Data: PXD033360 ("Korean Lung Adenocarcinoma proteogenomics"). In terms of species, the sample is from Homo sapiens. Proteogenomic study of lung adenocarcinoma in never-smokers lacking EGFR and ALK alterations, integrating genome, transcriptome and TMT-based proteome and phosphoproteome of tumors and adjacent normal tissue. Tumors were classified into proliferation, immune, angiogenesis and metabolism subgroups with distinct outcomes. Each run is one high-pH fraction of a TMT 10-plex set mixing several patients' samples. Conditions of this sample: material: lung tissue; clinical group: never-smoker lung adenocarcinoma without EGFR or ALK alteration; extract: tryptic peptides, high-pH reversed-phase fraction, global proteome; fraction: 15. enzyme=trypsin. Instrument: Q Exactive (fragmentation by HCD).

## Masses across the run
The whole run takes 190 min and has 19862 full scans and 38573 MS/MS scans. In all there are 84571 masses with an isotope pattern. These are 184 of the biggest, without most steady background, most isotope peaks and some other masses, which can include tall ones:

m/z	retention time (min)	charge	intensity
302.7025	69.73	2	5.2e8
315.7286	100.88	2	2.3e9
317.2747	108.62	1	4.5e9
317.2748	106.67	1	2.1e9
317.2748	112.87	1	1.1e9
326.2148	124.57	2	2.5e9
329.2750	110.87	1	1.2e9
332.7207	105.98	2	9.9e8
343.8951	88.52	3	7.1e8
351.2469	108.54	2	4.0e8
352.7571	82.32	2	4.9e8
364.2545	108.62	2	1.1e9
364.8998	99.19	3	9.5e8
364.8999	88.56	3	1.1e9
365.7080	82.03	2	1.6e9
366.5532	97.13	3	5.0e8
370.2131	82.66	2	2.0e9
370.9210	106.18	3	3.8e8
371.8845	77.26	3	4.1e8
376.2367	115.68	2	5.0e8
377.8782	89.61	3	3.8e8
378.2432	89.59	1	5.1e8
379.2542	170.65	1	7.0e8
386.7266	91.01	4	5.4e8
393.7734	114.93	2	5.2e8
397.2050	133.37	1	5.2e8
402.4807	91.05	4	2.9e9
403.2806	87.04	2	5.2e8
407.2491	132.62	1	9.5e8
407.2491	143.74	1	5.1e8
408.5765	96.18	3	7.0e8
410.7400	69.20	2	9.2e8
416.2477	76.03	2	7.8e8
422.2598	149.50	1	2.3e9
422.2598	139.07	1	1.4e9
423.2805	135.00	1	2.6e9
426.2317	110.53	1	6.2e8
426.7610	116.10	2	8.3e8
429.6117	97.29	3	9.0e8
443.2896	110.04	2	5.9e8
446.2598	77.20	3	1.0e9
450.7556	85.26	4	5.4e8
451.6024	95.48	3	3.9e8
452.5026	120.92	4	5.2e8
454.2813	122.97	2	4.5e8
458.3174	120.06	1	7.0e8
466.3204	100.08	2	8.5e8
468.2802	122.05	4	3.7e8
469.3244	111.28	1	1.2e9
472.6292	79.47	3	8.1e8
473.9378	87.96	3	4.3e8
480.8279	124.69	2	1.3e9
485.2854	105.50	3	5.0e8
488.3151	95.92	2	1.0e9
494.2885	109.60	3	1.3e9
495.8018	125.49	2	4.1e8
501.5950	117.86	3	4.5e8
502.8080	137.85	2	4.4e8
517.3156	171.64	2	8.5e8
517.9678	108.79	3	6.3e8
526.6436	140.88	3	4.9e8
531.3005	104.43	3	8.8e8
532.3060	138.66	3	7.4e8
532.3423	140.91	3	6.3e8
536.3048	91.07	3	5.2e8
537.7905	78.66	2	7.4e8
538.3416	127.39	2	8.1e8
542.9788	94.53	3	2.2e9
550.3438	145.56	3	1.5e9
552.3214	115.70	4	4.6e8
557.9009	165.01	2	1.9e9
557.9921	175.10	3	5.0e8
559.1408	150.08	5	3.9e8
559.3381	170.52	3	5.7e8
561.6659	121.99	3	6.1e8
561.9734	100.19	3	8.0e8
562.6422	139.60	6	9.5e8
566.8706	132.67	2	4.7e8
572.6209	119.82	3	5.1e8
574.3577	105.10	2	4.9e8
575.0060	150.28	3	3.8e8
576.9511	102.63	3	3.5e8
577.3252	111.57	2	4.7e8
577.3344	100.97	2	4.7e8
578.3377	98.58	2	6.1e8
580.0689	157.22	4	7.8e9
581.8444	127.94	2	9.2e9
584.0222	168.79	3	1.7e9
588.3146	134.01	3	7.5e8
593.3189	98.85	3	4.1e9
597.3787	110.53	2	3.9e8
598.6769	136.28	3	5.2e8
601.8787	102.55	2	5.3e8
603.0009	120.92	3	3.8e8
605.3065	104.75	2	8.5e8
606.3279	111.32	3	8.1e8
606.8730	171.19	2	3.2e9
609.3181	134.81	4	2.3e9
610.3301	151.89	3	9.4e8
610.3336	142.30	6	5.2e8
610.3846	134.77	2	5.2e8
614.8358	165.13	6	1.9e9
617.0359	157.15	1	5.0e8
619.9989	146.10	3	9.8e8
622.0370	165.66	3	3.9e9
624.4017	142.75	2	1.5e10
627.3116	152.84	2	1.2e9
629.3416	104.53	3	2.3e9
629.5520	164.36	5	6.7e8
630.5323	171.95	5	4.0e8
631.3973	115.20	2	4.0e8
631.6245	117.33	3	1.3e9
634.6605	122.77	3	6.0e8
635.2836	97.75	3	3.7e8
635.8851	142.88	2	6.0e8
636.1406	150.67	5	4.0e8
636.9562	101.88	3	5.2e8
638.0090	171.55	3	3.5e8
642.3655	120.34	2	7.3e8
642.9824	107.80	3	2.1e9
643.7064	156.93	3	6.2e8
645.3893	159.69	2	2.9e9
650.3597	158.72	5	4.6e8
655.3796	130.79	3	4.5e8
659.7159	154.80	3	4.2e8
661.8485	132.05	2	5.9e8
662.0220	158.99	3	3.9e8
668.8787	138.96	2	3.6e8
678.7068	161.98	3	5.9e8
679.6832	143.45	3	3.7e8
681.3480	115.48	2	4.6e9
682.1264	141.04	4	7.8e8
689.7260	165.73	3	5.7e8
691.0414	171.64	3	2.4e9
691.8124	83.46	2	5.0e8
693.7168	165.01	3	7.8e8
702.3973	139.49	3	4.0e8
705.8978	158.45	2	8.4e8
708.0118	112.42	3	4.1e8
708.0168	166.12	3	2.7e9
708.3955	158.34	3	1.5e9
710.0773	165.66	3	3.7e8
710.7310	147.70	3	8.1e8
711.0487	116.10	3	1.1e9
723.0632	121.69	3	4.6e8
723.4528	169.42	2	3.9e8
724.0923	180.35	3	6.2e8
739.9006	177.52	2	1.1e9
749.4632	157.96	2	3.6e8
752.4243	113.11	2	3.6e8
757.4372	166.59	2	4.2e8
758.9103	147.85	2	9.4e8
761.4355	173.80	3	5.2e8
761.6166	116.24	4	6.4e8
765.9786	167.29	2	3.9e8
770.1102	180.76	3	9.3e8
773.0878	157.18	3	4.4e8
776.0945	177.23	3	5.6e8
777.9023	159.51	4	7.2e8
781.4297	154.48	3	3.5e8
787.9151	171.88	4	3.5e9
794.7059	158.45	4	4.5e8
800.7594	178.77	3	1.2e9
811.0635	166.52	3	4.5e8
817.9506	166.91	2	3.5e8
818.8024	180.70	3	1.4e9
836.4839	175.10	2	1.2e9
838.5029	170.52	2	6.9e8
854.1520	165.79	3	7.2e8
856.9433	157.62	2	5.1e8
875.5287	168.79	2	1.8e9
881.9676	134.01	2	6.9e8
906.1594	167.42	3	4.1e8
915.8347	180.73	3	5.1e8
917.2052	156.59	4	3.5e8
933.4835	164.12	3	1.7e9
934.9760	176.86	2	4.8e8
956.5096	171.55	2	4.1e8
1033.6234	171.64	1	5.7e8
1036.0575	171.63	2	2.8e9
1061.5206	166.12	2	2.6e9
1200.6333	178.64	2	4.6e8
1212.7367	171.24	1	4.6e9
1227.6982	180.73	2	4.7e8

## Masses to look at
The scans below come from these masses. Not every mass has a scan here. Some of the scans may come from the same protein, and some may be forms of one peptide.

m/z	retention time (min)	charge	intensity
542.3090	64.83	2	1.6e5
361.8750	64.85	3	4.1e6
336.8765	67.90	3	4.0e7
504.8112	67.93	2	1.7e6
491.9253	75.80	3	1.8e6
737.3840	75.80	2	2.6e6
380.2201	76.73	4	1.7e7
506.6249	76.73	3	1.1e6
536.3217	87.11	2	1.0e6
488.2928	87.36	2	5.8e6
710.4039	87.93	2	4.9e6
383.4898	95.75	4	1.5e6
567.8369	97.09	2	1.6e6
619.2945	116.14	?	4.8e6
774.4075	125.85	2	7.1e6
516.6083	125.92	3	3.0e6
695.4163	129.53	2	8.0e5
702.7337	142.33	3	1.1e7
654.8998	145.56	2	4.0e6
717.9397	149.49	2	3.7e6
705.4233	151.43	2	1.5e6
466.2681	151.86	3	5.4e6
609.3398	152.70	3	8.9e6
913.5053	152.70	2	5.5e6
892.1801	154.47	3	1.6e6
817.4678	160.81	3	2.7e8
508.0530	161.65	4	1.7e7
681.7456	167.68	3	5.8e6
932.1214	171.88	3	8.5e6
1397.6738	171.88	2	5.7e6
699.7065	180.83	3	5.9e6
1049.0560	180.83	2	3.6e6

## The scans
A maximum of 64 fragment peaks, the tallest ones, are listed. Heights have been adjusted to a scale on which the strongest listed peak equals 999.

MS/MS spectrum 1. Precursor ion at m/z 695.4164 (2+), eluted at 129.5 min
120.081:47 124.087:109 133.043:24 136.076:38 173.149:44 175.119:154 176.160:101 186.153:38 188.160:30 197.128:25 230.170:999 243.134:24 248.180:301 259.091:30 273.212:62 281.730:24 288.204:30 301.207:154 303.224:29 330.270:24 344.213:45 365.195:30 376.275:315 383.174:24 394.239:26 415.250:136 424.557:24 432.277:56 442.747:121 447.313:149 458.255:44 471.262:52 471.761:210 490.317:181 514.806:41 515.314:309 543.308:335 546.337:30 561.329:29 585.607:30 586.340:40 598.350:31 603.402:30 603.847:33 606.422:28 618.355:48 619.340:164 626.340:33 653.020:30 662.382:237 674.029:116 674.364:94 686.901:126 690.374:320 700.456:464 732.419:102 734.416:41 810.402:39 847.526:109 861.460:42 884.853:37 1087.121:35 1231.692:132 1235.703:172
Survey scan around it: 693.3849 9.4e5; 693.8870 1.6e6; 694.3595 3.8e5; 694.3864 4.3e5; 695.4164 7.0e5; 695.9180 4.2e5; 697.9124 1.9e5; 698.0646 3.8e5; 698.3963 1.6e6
Fragment annotation:
376.28: y(1)
490.32: y(2)
603.40: y(3)
700.46: y(4)
847.53: y(5)
301.21: b(1)
415.25: b(2)
543.31: b(3)
690.37: b(4)
273.21: a(1)
515.31: a(3)
662.38: a(4)
686.90: precursor-NH3^2+
120.08: immonium F
230.17: intact tag
Matches:
1. [TMT6plex]-ANQFPLNK[TMT6plex], very high
From: Phenylalanine--tRNA ligase beta subunit (FARSB, Q9NSD9)

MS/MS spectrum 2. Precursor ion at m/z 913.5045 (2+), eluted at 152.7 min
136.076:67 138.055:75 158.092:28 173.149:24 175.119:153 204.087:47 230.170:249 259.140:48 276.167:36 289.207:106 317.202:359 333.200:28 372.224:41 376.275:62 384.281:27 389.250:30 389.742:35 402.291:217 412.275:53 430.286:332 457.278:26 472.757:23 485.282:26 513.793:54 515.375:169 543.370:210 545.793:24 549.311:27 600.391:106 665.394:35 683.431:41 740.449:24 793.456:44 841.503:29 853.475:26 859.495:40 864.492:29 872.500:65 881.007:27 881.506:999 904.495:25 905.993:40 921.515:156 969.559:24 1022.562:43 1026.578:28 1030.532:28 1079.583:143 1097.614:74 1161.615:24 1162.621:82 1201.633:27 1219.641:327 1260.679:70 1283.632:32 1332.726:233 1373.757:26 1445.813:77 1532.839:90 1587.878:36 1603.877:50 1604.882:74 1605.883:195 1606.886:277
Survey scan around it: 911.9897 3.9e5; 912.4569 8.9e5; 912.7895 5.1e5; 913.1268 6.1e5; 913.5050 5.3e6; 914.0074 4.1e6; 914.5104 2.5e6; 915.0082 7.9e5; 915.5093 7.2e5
Fragment annotation:
175.12: y(1)
276.17: y(2)
389.25: y(3)
665.39: y(5)
793.46: y(7)
864.49: y(8)
921.52: y(9)
1022.56: y(10)
1079.58: y(11)
1283.63: y(13)
317.20: b(1)
430.29: b(2)
543.37: b(3)
600.39: b(4)
1161.62: b(11)
158.09: y(1)-NH3
259.14: y(2)-NH3
372.22: y(3)-NH3
1162.62: y(12)-CH4SO
1219.64: y(13)-CH4SO
1332.73: y(14)-CH4SO
1445.81: y(15)-CH4SO
412.28: b(2)-H2O
683.43: b(5)-CH4SO
740.45: b(6)-CH4SO
841.50: b(7)-CH4SO
969.56: b(9)-CH4SO
1026.58: b(10)-CH4SO
1097.61: b(11)-CH4SO
1260.68: b(12)-CH4SO
1373.76: b(13)-CH4SO
1532.84: b(14)-H2O
289.21: a(1)
402.29: a(2)
515.38: a(3)
881.51: precursor-CH4SO^2+
904.50: precursor-H2O^2+
136.08: immonium Y
230.17: intact tag
Matches:
1. [TMT6plex]-SIIGM[Oxidation]GTGAGAYILTR, very high
From: Protein NDRG1 (NDRG1, Q92597)

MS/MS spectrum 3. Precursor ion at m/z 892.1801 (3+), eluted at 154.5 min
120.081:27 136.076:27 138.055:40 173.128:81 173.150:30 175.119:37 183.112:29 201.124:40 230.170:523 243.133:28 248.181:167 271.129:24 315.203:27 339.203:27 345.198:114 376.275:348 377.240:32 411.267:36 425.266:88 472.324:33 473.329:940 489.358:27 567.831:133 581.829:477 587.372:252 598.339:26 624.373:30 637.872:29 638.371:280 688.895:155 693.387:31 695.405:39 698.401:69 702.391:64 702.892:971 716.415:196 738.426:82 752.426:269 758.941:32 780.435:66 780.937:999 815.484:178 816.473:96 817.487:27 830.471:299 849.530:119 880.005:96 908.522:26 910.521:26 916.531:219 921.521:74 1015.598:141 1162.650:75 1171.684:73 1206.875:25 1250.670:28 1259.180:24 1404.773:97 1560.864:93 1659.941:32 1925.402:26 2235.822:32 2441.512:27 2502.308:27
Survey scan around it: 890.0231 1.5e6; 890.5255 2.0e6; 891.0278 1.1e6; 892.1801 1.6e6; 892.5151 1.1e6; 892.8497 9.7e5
Fragment annotation:
376.28: y(1)
473.33: y(2)
587.37: y(3)
716.42: y(4)
815.48: y(5)
916.53: y(6)
1015.60: y(7)
1171.68: y(9)
345.20: b(1)
849.53: b(3)
425.27: b(3)^2+
1162.65: b(6)
581.83: b(6)^2+
638.37: b(7)^2+
1404.77: b(8)
702.89: b(8)^2+
752.43: b(9)^2+
1560.86: b(10)
780.94: b(10)^2+
1659.94: b(11)
830.47: b(11)^2+
880.01: b(12)^2+
698.40: y(4)-H2O
921.52: b(13)-H2O^2+
173.13: int. VT-CO
183.11: int. VT-H2O
201.12: int. VT
243.13: int. EI
120.08: immonium F
230.17: intact tag
Matches:
1. [TMT6plex]-DFK[TMT6plex]PSEIEVGVVTVENPK[TMT6plex], very high
From: Proteasome subunit alpha type-6 (PSMA6, P60900)

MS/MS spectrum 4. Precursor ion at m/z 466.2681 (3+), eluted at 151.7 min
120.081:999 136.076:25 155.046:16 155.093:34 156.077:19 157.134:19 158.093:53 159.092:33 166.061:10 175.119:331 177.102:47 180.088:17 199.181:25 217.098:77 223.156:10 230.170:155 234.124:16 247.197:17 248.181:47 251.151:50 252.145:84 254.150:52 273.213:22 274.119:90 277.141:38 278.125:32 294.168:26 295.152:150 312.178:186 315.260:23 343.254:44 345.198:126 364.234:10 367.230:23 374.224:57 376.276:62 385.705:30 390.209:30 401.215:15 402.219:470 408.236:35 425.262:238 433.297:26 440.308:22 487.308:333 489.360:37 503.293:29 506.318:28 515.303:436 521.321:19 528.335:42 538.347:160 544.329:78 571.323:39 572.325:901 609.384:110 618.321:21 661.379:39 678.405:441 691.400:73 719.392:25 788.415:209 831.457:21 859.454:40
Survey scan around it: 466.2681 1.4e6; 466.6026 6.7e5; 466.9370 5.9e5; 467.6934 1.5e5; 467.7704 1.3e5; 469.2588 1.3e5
Fragment annotation:
175.12: y(1)
312.18: y(2)
425.26: y(3)
538.35: y(4)
609.38: y(5)
345.20: b(1)
402.22: b(2)
515.30: b(3)
572.33: b(4)
788.42: b(6)
859.45: b(7)
158.09: y(1)-NH3
294.17: y(2)-H2O
295.15: y(2)-NH3
408.24: y(3)-NH3
521.32: y(4)-NH3
374.22: a(2)
487.31: a(3)
544.33: a(4)
831.46: a(7)
223.16: int. IH-CO
251.15: int. IH
364.23: int. LIH
230.17: intact tag
Matches:
1. [TMT6plex]-DGLGLCALIHR, very high
From: Alpha-actinin-2 (ACTN2, P35609)

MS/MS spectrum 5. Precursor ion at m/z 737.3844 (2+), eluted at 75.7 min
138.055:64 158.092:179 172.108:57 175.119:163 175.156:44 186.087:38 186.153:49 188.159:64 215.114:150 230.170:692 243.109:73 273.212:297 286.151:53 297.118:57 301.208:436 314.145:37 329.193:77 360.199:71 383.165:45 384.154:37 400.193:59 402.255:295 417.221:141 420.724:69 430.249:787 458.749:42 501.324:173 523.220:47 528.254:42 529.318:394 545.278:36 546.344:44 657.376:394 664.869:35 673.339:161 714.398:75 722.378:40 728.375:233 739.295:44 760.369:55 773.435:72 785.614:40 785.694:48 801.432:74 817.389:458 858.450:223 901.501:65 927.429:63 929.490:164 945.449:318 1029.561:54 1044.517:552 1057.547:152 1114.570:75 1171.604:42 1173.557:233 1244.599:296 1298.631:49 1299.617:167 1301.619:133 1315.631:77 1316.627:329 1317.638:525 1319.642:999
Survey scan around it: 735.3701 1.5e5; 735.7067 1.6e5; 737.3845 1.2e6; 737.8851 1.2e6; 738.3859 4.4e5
Fragment annotation:
175.12: y(1)
360.20: y(4)
417.22: y(5)
545.28: y(6)
673.34: y(8)
760.37: y(9)
817.39: y(10)
945.45: y(11)
1044.52: y(12)
1173.56: y(13)
301.21: b(1)
430.25: b(2)
529.32: b(3)
657.38: b(4)
714.40: b(5)
801.43: b(6)
858.45: b(7)
929.49: b(8)
1057.55: b(9)
1114.57: b(10)
158.09: y(1)-NH3
215.11: y(2)-NH3
286.15: y(3)-NH3
400.19: y(5)-NH3
528.25: y(6)-NH3
273.21: a(1)
402.26: a(2)
501.32: a(3)
773.44: a(6)
728.38: precursor-H2O^2+
186.09: int. QG
243.11: int. QGG
314.15: int. GAQG
230.17: intact tag
Matches:
1. [TMT6plex]-AEVQGSGAQGGAGR, very high
From: 3'-5' exoribonuclease HELZ2 (HELZ2, Q9BYK8)

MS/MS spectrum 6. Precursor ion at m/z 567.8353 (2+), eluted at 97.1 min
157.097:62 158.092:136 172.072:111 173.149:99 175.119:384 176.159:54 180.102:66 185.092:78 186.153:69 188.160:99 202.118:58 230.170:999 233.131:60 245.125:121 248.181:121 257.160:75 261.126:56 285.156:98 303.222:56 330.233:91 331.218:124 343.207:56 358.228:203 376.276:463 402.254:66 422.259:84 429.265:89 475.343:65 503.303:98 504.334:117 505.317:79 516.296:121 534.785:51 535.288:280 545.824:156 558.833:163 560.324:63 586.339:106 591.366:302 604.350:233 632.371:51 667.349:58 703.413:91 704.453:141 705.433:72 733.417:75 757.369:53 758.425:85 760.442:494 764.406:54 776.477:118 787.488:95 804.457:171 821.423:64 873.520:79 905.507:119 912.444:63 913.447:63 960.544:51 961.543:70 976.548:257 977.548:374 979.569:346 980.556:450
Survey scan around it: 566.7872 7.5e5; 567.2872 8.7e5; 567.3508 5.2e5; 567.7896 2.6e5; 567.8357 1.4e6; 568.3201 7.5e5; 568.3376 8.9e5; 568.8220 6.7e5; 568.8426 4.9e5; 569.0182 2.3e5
Fragment annotation:
175.12: y(1)
632.37: y(6)
733.42: y(7)
804.46: y(8)
331.22: b(1)
402.25: b(2)
503.30: b(3)
604.35: b(4)
703.41: b(5)
760.44: b(6)
873.52: b(7)
158.09: y(1)-NH3
245.13: y(2)-NH3
257.16: y(5)-H2O^2+
586.34: b(4)-H2O
303.22: a(1)
558.83: precursor-H2O^2+
230.17: intact tag
Matches:
1. [TMT6plex]-TATTVGISR, very high
From: DNA polymerase subunit gamma-1 (POLG, P54098)

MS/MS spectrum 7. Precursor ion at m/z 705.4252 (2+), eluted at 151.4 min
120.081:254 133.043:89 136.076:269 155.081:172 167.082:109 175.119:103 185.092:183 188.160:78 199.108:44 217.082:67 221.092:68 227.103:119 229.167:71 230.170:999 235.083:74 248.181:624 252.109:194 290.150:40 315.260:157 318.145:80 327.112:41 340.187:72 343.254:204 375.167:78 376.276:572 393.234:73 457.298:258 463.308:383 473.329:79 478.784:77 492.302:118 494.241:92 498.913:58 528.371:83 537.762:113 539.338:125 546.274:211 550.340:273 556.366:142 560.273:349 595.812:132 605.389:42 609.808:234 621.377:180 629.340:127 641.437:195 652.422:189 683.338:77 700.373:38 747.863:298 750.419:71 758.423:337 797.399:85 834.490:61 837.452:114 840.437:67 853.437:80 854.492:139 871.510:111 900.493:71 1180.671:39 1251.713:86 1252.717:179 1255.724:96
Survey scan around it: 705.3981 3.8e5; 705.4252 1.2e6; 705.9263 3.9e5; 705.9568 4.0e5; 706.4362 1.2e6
Fragment annotation:
376.28: y(1)
539.34: y(2)
652.42: y(3)
343.25: b(1)
457.30: b(2)
556.37: b(3)
758.42: b(5)
871.51: b(6)
750.42: y(4)-NH3
837.45: y(5)-NH3
315.26: a(1)
528.37: a(3)
136.08: immonium Y
230.17: intact tag
Matches:
1. [TMT6plex]-LNVSDLYK[TMT6plex], very high
From: Meiosis regulator and mRNA stability factor 1 (MARF1, Q9Y4F3)

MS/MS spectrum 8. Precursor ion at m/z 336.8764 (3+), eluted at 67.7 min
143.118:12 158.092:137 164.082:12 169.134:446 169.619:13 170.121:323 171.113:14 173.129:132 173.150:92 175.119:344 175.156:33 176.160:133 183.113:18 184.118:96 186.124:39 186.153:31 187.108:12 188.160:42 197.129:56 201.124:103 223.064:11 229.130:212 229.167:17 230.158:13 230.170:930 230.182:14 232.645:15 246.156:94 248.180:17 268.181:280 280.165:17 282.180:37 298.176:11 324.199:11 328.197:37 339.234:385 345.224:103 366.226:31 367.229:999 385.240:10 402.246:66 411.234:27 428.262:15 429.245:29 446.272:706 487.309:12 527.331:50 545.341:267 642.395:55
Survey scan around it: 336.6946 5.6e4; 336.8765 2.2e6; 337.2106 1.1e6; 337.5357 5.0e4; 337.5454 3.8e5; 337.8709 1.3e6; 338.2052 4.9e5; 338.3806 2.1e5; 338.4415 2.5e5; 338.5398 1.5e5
Fragment annotation:
175.12: y(1)
246.16: y(2)
345.22: y(3)
446.27: y(4)
545.34: y(5)
642.40: y(6)
367.23: b(1)
184.12: b(1)^2+
232.65: b(2)^2+
282.18: b(3)^2+
158.09: y(1)-NH3
229.13: y(2)-NH3
328.20: y(3)-NH3
428.26: y(4)-H2O
429.25: y(4)-NH3
527.33: y(5)-H2O
339.23: a(1)
143.12: int. VA-CO
169.13: int. PV-CO
171.11: int. VA
173.13: int. VT-CO
183.11: int. VT-H2O
197.13: int. PV
201.12: int. VT
280.17: int. PVT-H2O
298.18: int. PVT
230.17: intact tag
Matches:
1. [TMT6plex]-HPVTVAR, very high
From: Versican core protein (VCAN, P13611)

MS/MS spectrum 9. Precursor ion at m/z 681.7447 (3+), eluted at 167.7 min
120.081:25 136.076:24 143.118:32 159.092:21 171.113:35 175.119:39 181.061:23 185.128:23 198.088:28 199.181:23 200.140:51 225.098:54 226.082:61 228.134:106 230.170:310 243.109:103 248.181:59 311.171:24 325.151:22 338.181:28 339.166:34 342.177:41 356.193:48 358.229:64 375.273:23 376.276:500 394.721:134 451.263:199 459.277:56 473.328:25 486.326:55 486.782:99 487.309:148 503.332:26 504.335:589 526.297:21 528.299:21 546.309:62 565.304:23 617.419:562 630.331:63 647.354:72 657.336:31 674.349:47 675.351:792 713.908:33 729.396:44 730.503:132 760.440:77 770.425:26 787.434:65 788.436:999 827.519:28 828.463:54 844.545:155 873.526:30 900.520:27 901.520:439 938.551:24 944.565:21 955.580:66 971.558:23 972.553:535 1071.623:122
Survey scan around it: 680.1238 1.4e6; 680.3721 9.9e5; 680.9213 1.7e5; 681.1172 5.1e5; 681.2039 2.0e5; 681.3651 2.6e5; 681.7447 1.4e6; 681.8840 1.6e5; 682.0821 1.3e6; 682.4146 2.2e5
Fragment annotation:
376.28: y(1)
504.34: y(2)
617.42: y(3)
730.50: y(4)
844.55: y(5)
358.23: b(1)
459.28: b(2)
546.31: b(3)
675.35: b(4)
788.44: b(5)
901.52: b(6)
972.55: b(7)
1071.62: b(8)
486.33: y(2)-H2O
487.31: y(2)-NH3
827.52: y(5)-NH3
955.58: y(6)-NH3
528.30: b(3)-H2O
657.34: b(4)-H2O
770.43: b(5)-H2O
647.35: a(4)
760.44: a(5)
873.53: a(6)
944.57: a(7)
143.12: int. AV-CO
171.11: int. AV
185.13: int. LA
200.14: int. VQ-CO
228.13: int. VQ
243.11: int. QN
342.18: int. VQN
356.19: int. QNL
230.17: intact tag
Matches:
1. [TMT6plex]-QTSEILAVQNLLQK[TMT6plex], very high
From: Uveal autoantigen with coiled-coil domains and ankyrin repeats (UACA, Q9BZF9)

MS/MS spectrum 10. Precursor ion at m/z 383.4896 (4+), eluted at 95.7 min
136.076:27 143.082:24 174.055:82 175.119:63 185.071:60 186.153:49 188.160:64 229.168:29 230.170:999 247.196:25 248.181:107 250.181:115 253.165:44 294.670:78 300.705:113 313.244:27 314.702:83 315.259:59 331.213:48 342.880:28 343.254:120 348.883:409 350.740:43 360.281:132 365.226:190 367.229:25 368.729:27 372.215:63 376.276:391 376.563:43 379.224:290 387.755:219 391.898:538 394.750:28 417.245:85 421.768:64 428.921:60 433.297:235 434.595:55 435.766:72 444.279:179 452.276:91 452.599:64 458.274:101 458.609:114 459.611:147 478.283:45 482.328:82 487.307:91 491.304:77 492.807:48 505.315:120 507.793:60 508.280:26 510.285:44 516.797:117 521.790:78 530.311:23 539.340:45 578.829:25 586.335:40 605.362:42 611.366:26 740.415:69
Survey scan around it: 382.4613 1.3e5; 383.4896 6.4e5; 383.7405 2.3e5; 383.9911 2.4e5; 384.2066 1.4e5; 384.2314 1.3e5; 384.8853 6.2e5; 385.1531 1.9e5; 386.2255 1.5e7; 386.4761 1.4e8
Fragment annotation:
376.28: y(1)
505.32: y(2)
253.17: y(2)^2+
331.21: y(3)^2+
387.76: y(4)^2+
452.28: y(5)^2+
516.80: y(6)^2+
343.25: b(1)
250.18: b(2)^2+
314.70: b(3)^2+
379.22: b(4)^2+
435.77: b(5)^2+
342.88: b(6)^3+
487.31: y(2)-H2O
507.79: y(6)-H2O^2+
508.28: y(6)-NH3^2+
586.34: y(7)-NH3^2+
482.33: b(2)-NH3
611.37: b(3)-NH3
740.42: b(4)-NH3
315.26: a(1)
230.17: intact tag
Matches:
1. [TMT6plex]-LREELREK[TMT6plex], very high
From: THAP domain-containing protein 11 (THAP11, Q96EK4)

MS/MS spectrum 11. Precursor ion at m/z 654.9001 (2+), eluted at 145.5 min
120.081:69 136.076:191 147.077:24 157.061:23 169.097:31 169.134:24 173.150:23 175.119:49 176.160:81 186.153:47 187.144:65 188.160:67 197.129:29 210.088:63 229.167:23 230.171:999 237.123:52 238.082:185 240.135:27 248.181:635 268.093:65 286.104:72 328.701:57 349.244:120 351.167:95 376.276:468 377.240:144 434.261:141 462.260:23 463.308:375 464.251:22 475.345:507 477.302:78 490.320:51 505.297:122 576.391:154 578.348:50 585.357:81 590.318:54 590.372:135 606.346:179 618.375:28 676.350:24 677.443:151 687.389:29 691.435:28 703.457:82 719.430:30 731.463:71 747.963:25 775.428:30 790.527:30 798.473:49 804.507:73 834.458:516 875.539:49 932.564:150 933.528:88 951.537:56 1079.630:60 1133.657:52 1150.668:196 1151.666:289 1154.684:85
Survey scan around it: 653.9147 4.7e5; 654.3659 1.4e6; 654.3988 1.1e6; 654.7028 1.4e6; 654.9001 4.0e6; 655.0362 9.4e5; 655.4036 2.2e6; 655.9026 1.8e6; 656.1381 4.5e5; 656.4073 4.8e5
Fragment annotation:
376.28: y(1)
475.35: y(2)
590.37: y(3)
703.46: y(4)
804.51: y(5)
875.54: y(6)
932.56: y(7)
377.24: b(1)
434.26: b(2)
505.30: b(3)
606.35: b(4)
719.43: b(5)
834.46: b(6)
933.53: b(7)
349.24: a(1)
477.30: a(3)
578.35: a(4)
691.44: a(5)
120.08: immonium F
230.17: intact tag
Matches:
1. [TMT6plex]-FGATLDVK[TMT6plex], very high
From: Protein transport protein Sec23B (SEC23B, Q15437)

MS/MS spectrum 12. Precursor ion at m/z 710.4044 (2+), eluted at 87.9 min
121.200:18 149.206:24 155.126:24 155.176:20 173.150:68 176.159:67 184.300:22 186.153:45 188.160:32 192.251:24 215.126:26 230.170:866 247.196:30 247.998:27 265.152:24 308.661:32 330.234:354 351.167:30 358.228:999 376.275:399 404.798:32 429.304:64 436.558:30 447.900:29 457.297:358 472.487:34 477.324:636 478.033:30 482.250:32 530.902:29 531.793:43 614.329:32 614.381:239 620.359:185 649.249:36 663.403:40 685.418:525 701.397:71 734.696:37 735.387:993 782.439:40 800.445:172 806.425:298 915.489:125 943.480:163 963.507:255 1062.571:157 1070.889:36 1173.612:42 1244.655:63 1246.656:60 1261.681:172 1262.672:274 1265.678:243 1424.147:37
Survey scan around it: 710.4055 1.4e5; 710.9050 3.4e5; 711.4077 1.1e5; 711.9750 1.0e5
Fragment annotation:
376.28: y(1)
477.32: y(2)
614.38: y(3)
685.42: y(4)
800.45: y(5)
963.51: y(6)
1062.57: y(7)
531.79: y(7)^2+
358.23: b(1)
457.30: b(2)
620.36: b(3)
735.39: b(4)
806.43: b(5)
943.48: b(6)
782.44: y(5)-H2O
330.23: a(1)
429.30: a(2)
915.49: a(6)
701.40: precursor-H2O^2+
230.17: intact tag
Matches:
1. [TMT6plex]-QVYDAHTK[TMT6plex], very high
From: Caveolin-1 (CAV1, Q03135)

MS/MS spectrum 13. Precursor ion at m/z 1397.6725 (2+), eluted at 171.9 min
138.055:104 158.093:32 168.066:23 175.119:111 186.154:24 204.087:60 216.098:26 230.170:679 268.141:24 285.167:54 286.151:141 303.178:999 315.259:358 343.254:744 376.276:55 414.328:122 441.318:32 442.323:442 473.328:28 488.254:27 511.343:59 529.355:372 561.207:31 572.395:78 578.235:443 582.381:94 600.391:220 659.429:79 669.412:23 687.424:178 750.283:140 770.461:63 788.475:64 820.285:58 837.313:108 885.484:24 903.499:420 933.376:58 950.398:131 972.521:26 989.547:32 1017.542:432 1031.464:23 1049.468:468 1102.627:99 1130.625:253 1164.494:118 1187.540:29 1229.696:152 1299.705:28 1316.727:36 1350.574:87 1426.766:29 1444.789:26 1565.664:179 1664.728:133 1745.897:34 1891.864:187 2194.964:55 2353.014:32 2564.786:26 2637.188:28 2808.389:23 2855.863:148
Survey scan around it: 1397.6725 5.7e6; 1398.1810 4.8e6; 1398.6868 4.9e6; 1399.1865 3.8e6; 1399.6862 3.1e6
Fragment annotation:
175.12: y(1)
303.18: y(2)
578.24: y(4)
750.28: y(6)
837.31: y(7)
950.40: y(8)
1049.47: y(9)
1164.49: y(10)
1350.57: y(11)
1565.66: y(13)
1664.73: y(14)
1891.86: y(16)
2194.96: y(19)
343.25: b(1)
442.32: b(2)
529.36: b(3)
600.39: b(4)
687.42: b(5)
788.48: b(6)
903.50: b(7)
1017.54: b(8)
1130.63: b(9)
1229.70: b(10)
1316.73: b(11)
1444.79: b(12)
1745.90: b(14)
158.09: y(1)-NH3
285.17: y(2)-H2O
286.15: y(2)-NH3
561.21: y(4)-NH3
820.29: y(7)-NH3
933.38: y(8)-NH3
1031.46: y(9)-H2O
511.34: b(3)-H2O
582.38: b(4)-H2O
669.41: b(5)-H2O
770.46: b(6)-H2O
885.48: b(7)-H2O
1299.71: b(11)-NH3
1426.77: b(12)-H2O
315.26: a(1)
414.33: a(2)
572.40: a(4)
659.43: a(5)
989.55: a(8)
1102.63: a(9)
216.10: int. SQ
230.17: intact tag
Matches:
1. [TMT6plex]-LVSASTDNIVSQWDVLSGDC[Carbamidomethyl]DQR, very high
From: Retinoblastoma-binding protein 5 (RBBP5, Q15291)

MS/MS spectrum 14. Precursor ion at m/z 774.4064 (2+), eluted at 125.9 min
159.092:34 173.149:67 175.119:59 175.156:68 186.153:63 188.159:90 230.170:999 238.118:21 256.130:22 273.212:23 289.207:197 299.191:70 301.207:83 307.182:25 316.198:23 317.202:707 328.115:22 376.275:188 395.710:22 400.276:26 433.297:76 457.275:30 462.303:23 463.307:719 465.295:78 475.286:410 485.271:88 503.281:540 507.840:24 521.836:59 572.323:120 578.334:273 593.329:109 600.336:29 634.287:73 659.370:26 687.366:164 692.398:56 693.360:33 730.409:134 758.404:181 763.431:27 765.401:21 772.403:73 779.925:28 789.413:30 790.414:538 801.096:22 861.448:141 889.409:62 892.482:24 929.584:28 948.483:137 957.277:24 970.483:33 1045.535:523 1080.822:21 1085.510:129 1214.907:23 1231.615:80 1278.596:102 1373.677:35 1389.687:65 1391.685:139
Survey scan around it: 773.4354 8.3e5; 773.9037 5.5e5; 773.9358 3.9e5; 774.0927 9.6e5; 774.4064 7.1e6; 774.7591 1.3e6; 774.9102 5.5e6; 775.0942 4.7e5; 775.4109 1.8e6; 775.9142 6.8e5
Fragment annotation:
376.28: y(1)
463.31: y(2)
578.33: y(3)
693.36: y(4)
790.41: y(5)
395.71: y(5)^2+
861.45: y(6)
948.48: y(7)
1045.54: y(8)
1231.62: y(9)
317.20: b(1)
503.28: b(2)
600.34: b(3)
687.37: b(4)
758.40: b(5)
970.48: b(7)
1085.51: b(8)
772.40: y(5)-H2O
485.27: b(2)-H2O
289.21: a(1)
475.29: a(2)
659.37: a(4)
730.41: a(5)
765.40: precursor-H2O^2+
238.12: int. PSA-H2O
256.13: int. PSA
328.12: int. PDD
159.09: immonium W
230.17: intact tag
Matches:
1. [TMT6plex]-SWPSAPDDSK[TMT6plex], very high
From: PDZ and LIM domain protein 4 (PDLIM4, P50479)

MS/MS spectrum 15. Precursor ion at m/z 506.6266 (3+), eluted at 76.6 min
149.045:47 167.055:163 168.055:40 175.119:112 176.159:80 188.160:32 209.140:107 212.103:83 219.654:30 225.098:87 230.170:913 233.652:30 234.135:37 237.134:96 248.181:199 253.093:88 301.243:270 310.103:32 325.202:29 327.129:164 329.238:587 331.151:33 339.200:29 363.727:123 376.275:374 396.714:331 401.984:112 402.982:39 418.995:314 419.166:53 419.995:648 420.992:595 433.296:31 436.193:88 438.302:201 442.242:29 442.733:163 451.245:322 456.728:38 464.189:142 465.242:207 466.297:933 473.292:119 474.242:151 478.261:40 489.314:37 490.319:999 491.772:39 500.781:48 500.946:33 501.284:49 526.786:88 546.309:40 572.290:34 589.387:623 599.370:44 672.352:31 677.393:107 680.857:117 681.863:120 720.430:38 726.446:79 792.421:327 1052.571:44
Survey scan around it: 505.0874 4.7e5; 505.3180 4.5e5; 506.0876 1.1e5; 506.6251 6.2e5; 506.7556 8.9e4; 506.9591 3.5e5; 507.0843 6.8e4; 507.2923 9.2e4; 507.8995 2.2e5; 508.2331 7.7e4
Fragment annotation:
376.28: y(1)
490.32: y(2)
589.39: y(3)
726.45: y(4)
363.73: y(4)^2+
478.26: y(6)^2+
1052.57: y(7)
526.79: y(7)^2+
329.24: b(1)
466.30: b(2)
233.65: b(2)^2+
677.39: b(4)
339.20: b(4)^2+
792.42: b(5)
396.71: b(5)^2+
465.24: b(6)^2+
473.29: y(2)-NH3
456.73: b(6)-NH3^2+
301.24: a(1)
438.30: a(2)
500.95: precursor-NH3^3+
209.14: int. HV-CO
212.10: int. PN
225.10: int. DH-CO
237.13: int. HV
253.09: int. DH
327.13: int. PND
464.19: int. HPND
230.17: intact tag
501.28: precursor-NH3^3+ iso1
Matches:
1. [TMT6plex]-VHPNDHVNK[TMT6plex], very high
From: Fumarate hydratase, mitochondrial (FH, P07954)

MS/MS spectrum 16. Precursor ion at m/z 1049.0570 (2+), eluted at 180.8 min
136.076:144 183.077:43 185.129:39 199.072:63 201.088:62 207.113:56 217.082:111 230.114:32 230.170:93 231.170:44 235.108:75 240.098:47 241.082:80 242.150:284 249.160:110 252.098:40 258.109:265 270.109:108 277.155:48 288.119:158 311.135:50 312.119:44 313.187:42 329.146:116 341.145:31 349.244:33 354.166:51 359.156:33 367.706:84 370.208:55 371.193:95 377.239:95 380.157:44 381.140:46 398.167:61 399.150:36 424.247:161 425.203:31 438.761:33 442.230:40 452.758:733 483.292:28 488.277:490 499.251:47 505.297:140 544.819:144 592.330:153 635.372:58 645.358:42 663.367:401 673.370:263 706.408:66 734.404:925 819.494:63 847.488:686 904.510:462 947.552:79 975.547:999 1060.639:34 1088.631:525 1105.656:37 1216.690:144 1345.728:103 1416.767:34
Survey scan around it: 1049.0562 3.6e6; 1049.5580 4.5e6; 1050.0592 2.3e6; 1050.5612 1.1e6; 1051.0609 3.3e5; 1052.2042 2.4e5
Fragment annotation:
231.17: y(2)
377.24: b(1)
505.30: b(2)
592.33: b(3)
663.37: b(4)
734.40: b(5)
847.49: b(6)
904.51: b(7)
975.55: b(8)
1088.63: b(9)
1216.69: b(10)
1345.73: b(11)
1416.77: b(12)
645.36: b(4)-H2O
349.24: a(1)
635.37: a(4)
706.41: a(5)
819.49: a(6)
947.55: a(8)
1060.64: a(9)
183.08: int. EA-H2O
185.13: int. AI
199.07: int. SE-H2O
201.09: int. EA
207.11: int. AY-CO
217.08: int. SE
230.11: int. SAA
235.11: int. AY
240.10: int. QE-H2O
242.15: int. LQ
249.16: int. YL-CO
258.11: int. QE
270.11: int. EAS-H2O
277.16: int. YL
288.12: int. EAS
311.14: int. QEA-H2O
313.19: int. ALQ
329.15: int. QEA
359.16: int. ASEA
370.21: int. GALQ
371.19: int. LQE
442.23: int. ALQE
136.08: immonium Y
230.17: intact tag
Matches:
1. [TMT6plex]-FQSAAIGALQEASEAYLV, very high
From: Histone H3.3 (H3-3A, P84243) (or a close relative)

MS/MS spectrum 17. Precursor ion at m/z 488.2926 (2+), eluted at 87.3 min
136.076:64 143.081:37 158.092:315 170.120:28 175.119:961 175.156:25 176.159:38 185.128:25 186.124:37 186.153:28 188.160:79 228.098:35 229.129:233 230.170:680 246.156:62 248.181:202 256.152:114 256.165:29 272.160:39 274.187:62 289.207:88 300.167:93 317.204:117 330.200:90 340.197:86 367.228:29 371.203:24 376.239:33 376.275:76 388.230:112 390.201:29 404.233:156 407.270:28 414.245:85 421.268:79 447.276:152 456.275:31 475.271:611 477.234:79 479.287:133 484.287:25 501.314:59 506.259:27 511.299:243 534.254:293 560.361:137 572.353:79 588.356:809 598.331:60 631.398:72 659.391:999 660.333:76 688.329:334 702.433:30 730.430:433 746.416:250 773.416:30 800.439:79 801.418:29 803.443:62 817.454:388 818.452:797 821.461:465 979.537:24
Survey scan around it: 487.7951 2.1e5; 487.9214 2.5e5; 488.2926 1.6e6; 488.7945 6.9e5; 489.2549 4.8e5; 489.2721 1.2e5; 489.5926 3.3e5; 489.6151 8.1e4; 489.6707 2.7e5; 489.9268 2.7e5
Fragment annotation:
175.12: y(1)
246.16: y(2)
388.23: y(4)
501.31: y(5)
572.35: y(6)
317.20: b(1)
404.23: b(2)
475.27: b(3)
588.36: b(4)
659.39: b(5)
730.43: b(6)
158.09: y(1)-NH3
229.13: y(2)-NH3
300.17: y(3)-NH3
371.20: y(4)-NH3
484.29: y(5)-NH3
289.21: a(1)
376.24: a(2)
447.28: a(3)
560.36: a(4)
631.40: a(5)
702.43: a(6)
479.29: precursor-H2O^2+
143.08: int. AA
185.13: int. AL
256.17: int. ALA
272.16: int. SAL
230.17: intact tag
Matches:
1. [TMT6plex]-SSALAAAR, very high
From: Ribosome-releasing factor 2, mitochondrial (GFM2, Q969S9)

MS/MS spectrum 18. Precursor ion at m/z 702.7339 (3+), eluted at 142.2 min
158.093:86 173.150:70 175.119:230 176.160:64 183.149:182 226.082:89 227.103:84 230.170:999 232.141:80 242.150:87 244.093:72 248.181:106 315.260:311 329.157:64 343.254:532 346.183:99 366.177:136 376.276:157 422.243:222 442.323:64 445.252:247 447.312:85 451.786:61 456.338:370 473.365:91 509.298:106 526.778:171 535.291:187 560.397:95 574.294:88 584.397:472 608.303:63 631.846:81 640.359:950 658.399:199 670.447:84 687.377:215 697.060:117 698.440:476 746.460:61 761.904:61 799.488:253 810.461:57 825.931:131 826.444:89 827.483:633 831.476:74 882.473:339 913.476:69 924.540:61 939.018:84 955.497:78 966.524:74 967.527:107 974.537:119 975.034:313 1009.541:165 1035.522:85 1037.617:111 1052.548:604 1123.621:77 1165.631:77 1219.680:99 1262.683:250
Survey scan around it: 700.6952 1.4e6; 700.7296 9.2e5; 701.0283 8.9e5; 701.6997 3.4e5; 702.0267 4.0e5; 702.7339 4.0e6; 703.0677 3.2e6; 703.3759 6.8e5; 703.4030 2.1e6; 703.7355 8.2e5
Fragment annotation:
175.12: y(1)
232.14: y(2)
346.18: y(3)
445.25: y(4)
574.29: y(5)
687.38: y(6)
422.24: y(7)^2+
535.29: y(9)^2+
640.36: y(11)^2+
761.90: y(13)^2+
825.93: y(14)^2+
882.47: y(15)^2+
343.25: b(1)
456.34: b(2)
584.40: b(3)
698.44: b(4)
827.48: b(5)
924.54: b(6)
1037.62: b(7)
831.48: b(12)^2+
158.09: y(1)-NH3
329.16: y(3)-NH3
955.50: y(8)-NH3
1052.55: y(9)-NH3
526.78: y(9)-NH3^2+
1165.63: y(10)-NH3
1262.68: y(11)-NH3
631.85: y(11)-NH3^2+
810.46: b(5)-NH3
315.26: a(1)
670.45: a(4)
799.49: a(5)
697.06: precursor-NH3^3+
226.08: int. NE-H2O
227.10: int. EP
242.15: int. LQ
244.09: int. NE
230.17: intact tag
Matches:
1. [TMT6plex]-ILQNEPLPERLEVNGR, very high
From: Double-stranded RNA-binding protein Staufen homolog 1 (STAU1, O95793)

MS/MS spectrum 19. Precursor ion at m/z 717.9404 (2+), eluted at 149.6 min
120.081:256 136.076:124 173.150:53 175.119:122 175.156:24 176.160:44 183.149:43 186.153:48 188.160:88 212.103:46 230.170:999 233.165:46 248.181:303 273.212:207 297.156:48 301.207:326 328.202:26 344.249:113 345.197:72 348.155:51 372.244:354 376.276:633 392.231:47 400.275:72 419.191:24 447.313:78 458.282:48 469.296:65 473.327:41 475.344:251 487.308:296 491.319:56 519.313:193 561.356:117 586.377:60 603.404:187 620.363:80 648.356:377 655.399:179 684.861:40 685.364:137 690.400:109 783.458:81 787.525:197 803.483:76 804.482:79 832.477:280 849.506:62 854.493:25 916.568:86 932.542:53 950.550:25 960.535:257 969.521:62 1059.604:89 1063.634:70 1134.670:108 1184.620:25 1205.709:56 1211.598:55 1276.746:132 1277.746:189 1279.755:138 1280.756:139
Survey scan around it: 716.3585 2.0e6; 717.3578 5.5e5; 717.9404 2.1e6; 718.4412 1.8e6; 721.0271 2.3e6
Fragment annotation:
376.28: y(1)
475.34: y(2)
603.40: y(3)
787.53: y(5)
916.57: y(6)
1063.63: y(7)
1134.67: y(8)
301.21: b(1)
372.24: b(2)
519.31: b(3)
648.36: b(4)
832.48: b(6)
960.54: b(7)
1059.60: b(8)
586.38: y(3)-NH3
273.21: a(1)
344.25: a(2)
491.32: a(3)
620.36: a(4)
804.48: a(6)
932.54: a(7)
348.16: int. AFE
419.19: int. AFEA
120.08: immonium F
230.17: intact tag
Matches:
1. [TMT6plex]-AAFEALQVK[TMT6plex], very high
From: E3 ubiquitin-protein ligase LRSAM1 (LRSAM1, Q6UWE0)

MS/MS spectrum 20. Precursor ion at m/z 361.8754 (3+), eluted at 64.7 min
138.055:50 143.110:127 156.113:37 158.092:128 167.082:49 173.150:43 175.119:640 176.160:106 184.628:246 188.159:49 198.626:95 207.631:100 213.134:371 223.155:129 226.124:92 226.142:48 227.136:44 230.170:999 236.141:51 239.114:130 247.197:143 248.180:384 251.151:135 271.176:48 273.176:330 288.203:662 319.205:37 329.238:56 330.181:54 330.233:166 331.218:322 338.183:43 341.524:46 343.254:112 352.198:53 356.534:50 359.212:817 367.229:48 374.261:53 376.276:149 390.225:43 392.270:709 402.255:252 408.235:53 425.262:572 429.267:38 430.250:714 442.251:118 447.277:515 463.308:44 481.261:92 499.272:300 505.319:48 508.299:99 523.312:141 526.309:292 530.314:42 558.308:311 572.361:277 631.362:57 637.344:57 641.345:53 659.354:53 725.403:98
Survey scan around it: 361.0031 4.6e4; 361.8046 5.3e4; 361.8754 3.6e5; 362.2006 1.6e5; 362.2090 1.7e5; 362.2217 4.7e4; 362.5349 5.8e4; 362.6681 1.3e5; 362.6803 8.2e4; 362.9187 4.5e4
Fragment annotation:
175.12: y(1)
288.20: y(2)
425.26: y(3)
213.13: y(3)^2+
526.31: y(4)
725.40: y(6)
359.21: b(1)
430.25: b(2)
558.31: b(3)
659.35: b(4)
158.09: y(1)-NH3
271.18: y(2)-NH3
408.24: y(3)-NH3
508.30: y(4)-H2O
637.34: y(5)-NH3
641.35: b(4)-H2O
331.22: a(1)
402.26: a(2)
530.31: a(3)
631.36: a(4)
223.16: int. HI-CO
239.11: int. TH
251.15: int. HI
352.20: int. THI
230.17: intact tag
Matches:
1. [TMT6plex]-EAQTHIR, very high
From: Dehydrogenase/reductase SDR family member 11 (DHRS11, Q6UWP2)

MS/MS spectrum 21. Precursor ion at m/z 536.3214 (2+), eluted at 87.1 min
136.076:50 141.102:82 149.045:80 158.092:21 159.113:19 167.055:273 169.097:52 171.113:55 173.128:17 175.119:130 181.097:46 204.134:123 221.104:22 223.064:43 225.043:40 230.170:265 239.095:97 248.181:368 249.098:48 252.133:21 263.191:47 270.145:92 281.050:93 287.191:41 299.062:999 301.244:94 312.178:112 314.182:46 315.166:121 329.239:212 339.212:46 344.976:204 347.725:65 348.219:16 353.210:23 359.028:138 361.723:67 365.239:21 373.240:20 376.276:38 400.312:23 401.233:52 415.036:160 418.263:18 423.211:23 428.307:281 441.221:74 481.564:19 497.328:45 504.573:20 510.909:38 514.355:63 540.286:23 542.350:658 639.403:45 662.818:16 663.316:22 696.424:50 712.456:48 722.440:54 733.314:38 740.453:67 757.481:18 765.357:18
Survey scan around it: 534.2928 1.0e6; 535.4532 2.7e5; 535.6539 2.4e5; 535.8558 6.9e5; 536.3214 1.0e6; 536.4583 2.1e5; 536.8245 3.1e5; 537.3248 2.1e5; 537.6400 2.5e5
Fragment annotation: no assignments
Matches: unknown

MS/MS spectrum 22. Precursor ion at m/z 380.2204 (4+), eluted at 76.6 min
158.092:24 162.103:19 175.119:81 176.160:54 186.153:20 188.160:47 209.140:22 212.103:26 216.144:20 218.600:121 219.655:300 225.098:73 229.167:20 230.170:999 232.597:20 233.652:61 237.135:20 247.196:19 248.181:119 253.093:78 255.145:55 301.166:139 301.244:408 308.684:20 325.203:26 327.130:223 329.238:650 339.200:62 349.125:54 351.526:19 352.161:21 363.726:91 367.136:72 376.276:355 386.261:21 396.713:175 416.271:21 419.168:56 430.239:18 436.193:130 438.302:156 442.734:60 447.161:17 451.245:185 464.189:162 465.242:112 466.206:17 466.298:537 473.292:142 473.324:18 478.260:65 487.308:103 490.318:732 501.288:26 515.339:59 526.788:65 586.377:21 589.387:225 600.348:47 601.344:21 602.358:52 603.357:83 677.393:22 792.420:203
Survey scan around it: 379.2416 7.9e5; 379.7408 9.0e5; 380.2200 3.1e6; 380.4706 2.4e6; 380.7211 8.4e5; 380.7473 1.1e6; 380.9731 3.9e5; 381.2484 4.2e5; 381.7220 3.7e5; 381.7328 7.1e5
The same neutral mass as scan 15, in a different charge state and at about the same time. Recurring here: scan 15's b(5)^2+, b(6)^2+, y(1), y(2), y(3), y(4)^2+, y(6)^2+ and y(7)^2+.
Fragment annotation:
376.28: y(1)
490.32: y(2)
589.39: y(3)
363.73: y(4)^2+
478.26: y(6)^2+
526.79: y(7)^2+
351.53: y(7)^3+
329.24: b(1)
466.30: b(2)
233.65: b(2)^2+
677.39: b(4)
339.20: b(4)^2+
792.42: b(5)
396.71: b(5)^2+
465.24: b(6)^2+
473.29: y(2)-NH3
301.24: a(1)
438.30: a(2)
209.14: int. HV-CO
212.10: int. PN
225.10: int. DH-CO
237.14: int. HV
253.09: int. DH
327.13: int. PND
352.16: int. DHV
367.14: int. NDH
464.19: int. HPND
466.21: int. NDHV
230.17: intact tag
Matches:
1. [TMT6plex]-VHPNDHVNK[TMT6plex], very high
From: Fumarate hydratase, mitochondrial (FH, P07954)

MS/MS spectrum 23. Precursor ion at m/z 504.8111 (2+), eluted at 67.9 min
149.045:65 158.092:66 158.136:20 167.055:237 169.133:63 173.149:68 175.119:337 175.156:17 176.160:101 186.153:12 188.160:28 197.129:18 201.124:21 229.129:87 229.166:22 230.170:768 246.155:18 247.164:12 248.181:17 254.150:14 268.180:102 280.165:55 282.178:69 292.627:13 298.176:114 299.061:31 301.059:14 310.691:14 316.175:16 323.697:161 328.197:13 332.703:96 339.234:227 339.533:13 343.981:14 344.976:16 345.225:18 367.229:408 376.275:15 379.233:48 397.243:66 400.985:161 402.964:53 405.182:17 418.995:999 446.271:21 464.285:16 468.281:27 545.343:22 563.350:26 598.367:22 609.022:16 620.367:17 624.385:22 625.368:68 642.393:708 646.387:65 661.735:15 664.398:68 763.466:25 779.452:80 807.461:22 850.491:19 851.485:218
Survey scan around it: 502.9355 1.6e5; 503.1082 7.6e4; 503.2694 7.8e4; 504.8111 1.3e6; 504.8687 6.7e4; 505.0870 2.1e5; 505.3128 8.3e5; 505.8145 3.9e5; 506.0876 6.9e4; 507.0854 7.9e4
Same neutral mass as scan 8, at another charge and at about the same time. The peaks in common include that scan's b(1), y(1), y(2), y(3), y(4), y(5) and y(6).
Fragment annotation:
175.12: y(1)
246.16: y(2)
345.23: y(3)
446.27: y(4)
545.34: y(5)
642.39: y(6)
367.23: b(1)
464.29: b(2)
563.35: b(3)
664.40: b(4)
332.70: b(4)^2+
763.47: b(5)
158.09: y(1)-NH3
229.13: y(2)-NH3
328.20: y(3)-NH3
624.39: y(6)-H2O
625.37: y(6)-NH3
646.39: b(4)-H2O
323.70: b(4)-H2O^2+
339.23: a(1)
280.17: int. PVT-H2O
298.18: int. PVT
397.24: int. PVTV
468.28: int. PVTVA
230.17: intact tag
Matches:
1. [TMT6plex]-HPVTVAR, very high
From: Versican core protein (VCAN, P13611)

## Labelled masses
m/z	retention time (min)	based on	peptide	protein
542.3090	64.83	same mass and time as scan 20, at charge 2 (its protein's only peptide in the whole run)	[TMT6plex]-EAQTHIR	DHRS11 (rests on one peptide)
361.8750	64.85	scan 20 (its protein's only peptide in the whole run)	[TMT6plex]-EAQTHIR	DHRS11 (rests on one peptide)
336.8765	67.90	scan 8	[TMT6plex]-HPVTVAR	VCAN
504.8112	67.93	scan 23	[TMT6plex]-HPVTVAR	VCAN
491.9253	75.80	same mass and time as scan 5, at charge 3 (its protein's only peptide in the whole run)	[TMT6plex]-AEVQGSGAQGGAGR	HELZ2 (rests on one peptide)
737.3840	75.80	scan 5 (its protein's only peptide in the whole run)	[TMT6plex]-AEVQGSGAQGGAGR	HELZ2 (rests on one peptide)
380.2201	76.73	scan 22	[TMT6plex]-VHPNDHVNK[TMT6plex]	FH
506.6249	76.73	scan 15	[TMT6plex]-VHPNDHVNK[TMT6plex]	FH
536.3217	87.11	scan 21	unknown	-
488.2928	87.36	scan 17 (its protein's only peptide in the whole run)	[TMT6plex]-SSALAAAR	GFM2 (rests on one peptide)
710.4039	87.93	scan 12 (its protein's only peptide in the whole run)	[TMT6plex]-QVYDAHTK[TMT6plex]	CAV1 (rests on one peptide)
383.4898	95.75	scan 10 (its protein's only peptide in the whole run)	[TMT6plex]-LREELREK[TMT6plex]	THAP11 (rests on one peptide)
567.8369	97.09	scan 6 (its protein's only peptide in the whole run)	[TMT6plex]-TATTVGISR	POLG (rests on one peptide)
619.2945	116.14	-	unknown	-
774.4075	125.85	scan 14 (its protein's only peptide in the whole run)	[TMT6plex]-SWPSAPDDSK[TMT6plex]	PDLIM4 (rests on one peptide)
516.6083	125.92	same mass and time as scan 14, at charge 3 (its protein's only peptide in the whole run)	[TMT6plex]-SWPSAPDDSK[TMT6plex]	PDLIM4 (rests on one peptide)
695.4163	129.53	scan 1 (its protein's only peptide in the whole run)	[TMT6plex]-ANQFPLNK[TMT6plex]	FARSB (rests on one peptide)
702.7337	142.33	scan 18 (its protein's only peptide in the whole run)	[TMT6plex]-ILQNEPLPERLEVNGR	STAU1 (rests on one peptide)
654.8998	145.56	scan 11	[TMT6plex]-FGATLDVK[TMT6plex]	SEC23B
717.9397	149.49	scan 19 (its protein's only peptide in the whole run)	[TMT6plex]-AAFEALQVK[TMT6plex]	LRSAM1 (rests on one peptide)
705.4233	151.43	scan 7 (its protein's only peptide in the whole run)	[TMT6plex]-LNVSDLYK[TMT6plex]	MARF1 (rests on one peptide)
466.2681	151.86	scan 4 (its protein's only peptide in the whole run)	[TMT6plex]-DGLGLCALIHR	ACTN2 (rests on one peptide)
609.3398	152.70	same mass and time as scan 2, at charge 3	[TMT6plex]-SIIGM[Oxidation]GTGAGAYILTR	NDRG1
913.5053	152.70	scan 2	[TMT6plex]-SIIGM[Oxidation]GTGAGAYILTR	NDRG1
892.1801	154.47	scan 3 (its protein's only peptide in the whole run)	[TMT6plex]-DFK[TMT6plex]PSEIEVGVVTVENPK[TMT6plex]	PSMA6 (rests on one peptide)
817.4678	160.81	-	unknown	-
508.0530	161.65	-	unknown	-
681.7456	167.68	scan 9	[TMT6plex]-QTSEILAVQNLLQK[TMT6plex]	UACA
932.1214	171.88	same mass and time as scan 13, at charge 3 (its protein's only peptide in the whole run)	[TMT6plex]-LVSASTDNIVSQWDVLSGDC[Carbamidomethyl]DQR	RBBP5 (rests on one peptide)
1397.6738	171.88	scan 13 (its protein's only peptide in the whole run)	[TMT6plex]-LVSASTDNIVSQWDVLSGDC[Carbamidomethyl]DQR	RBBP5 (rests on one peptide)
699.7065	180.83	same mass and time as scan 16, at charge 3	[TMT6plex]-FQSAAIGALQEASEAYLV	H3-3A (or a close relative)
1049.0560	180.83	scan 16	[TMT6plex]-FQSAAIGALQEASEAYLV	H3-3A (or a close relative)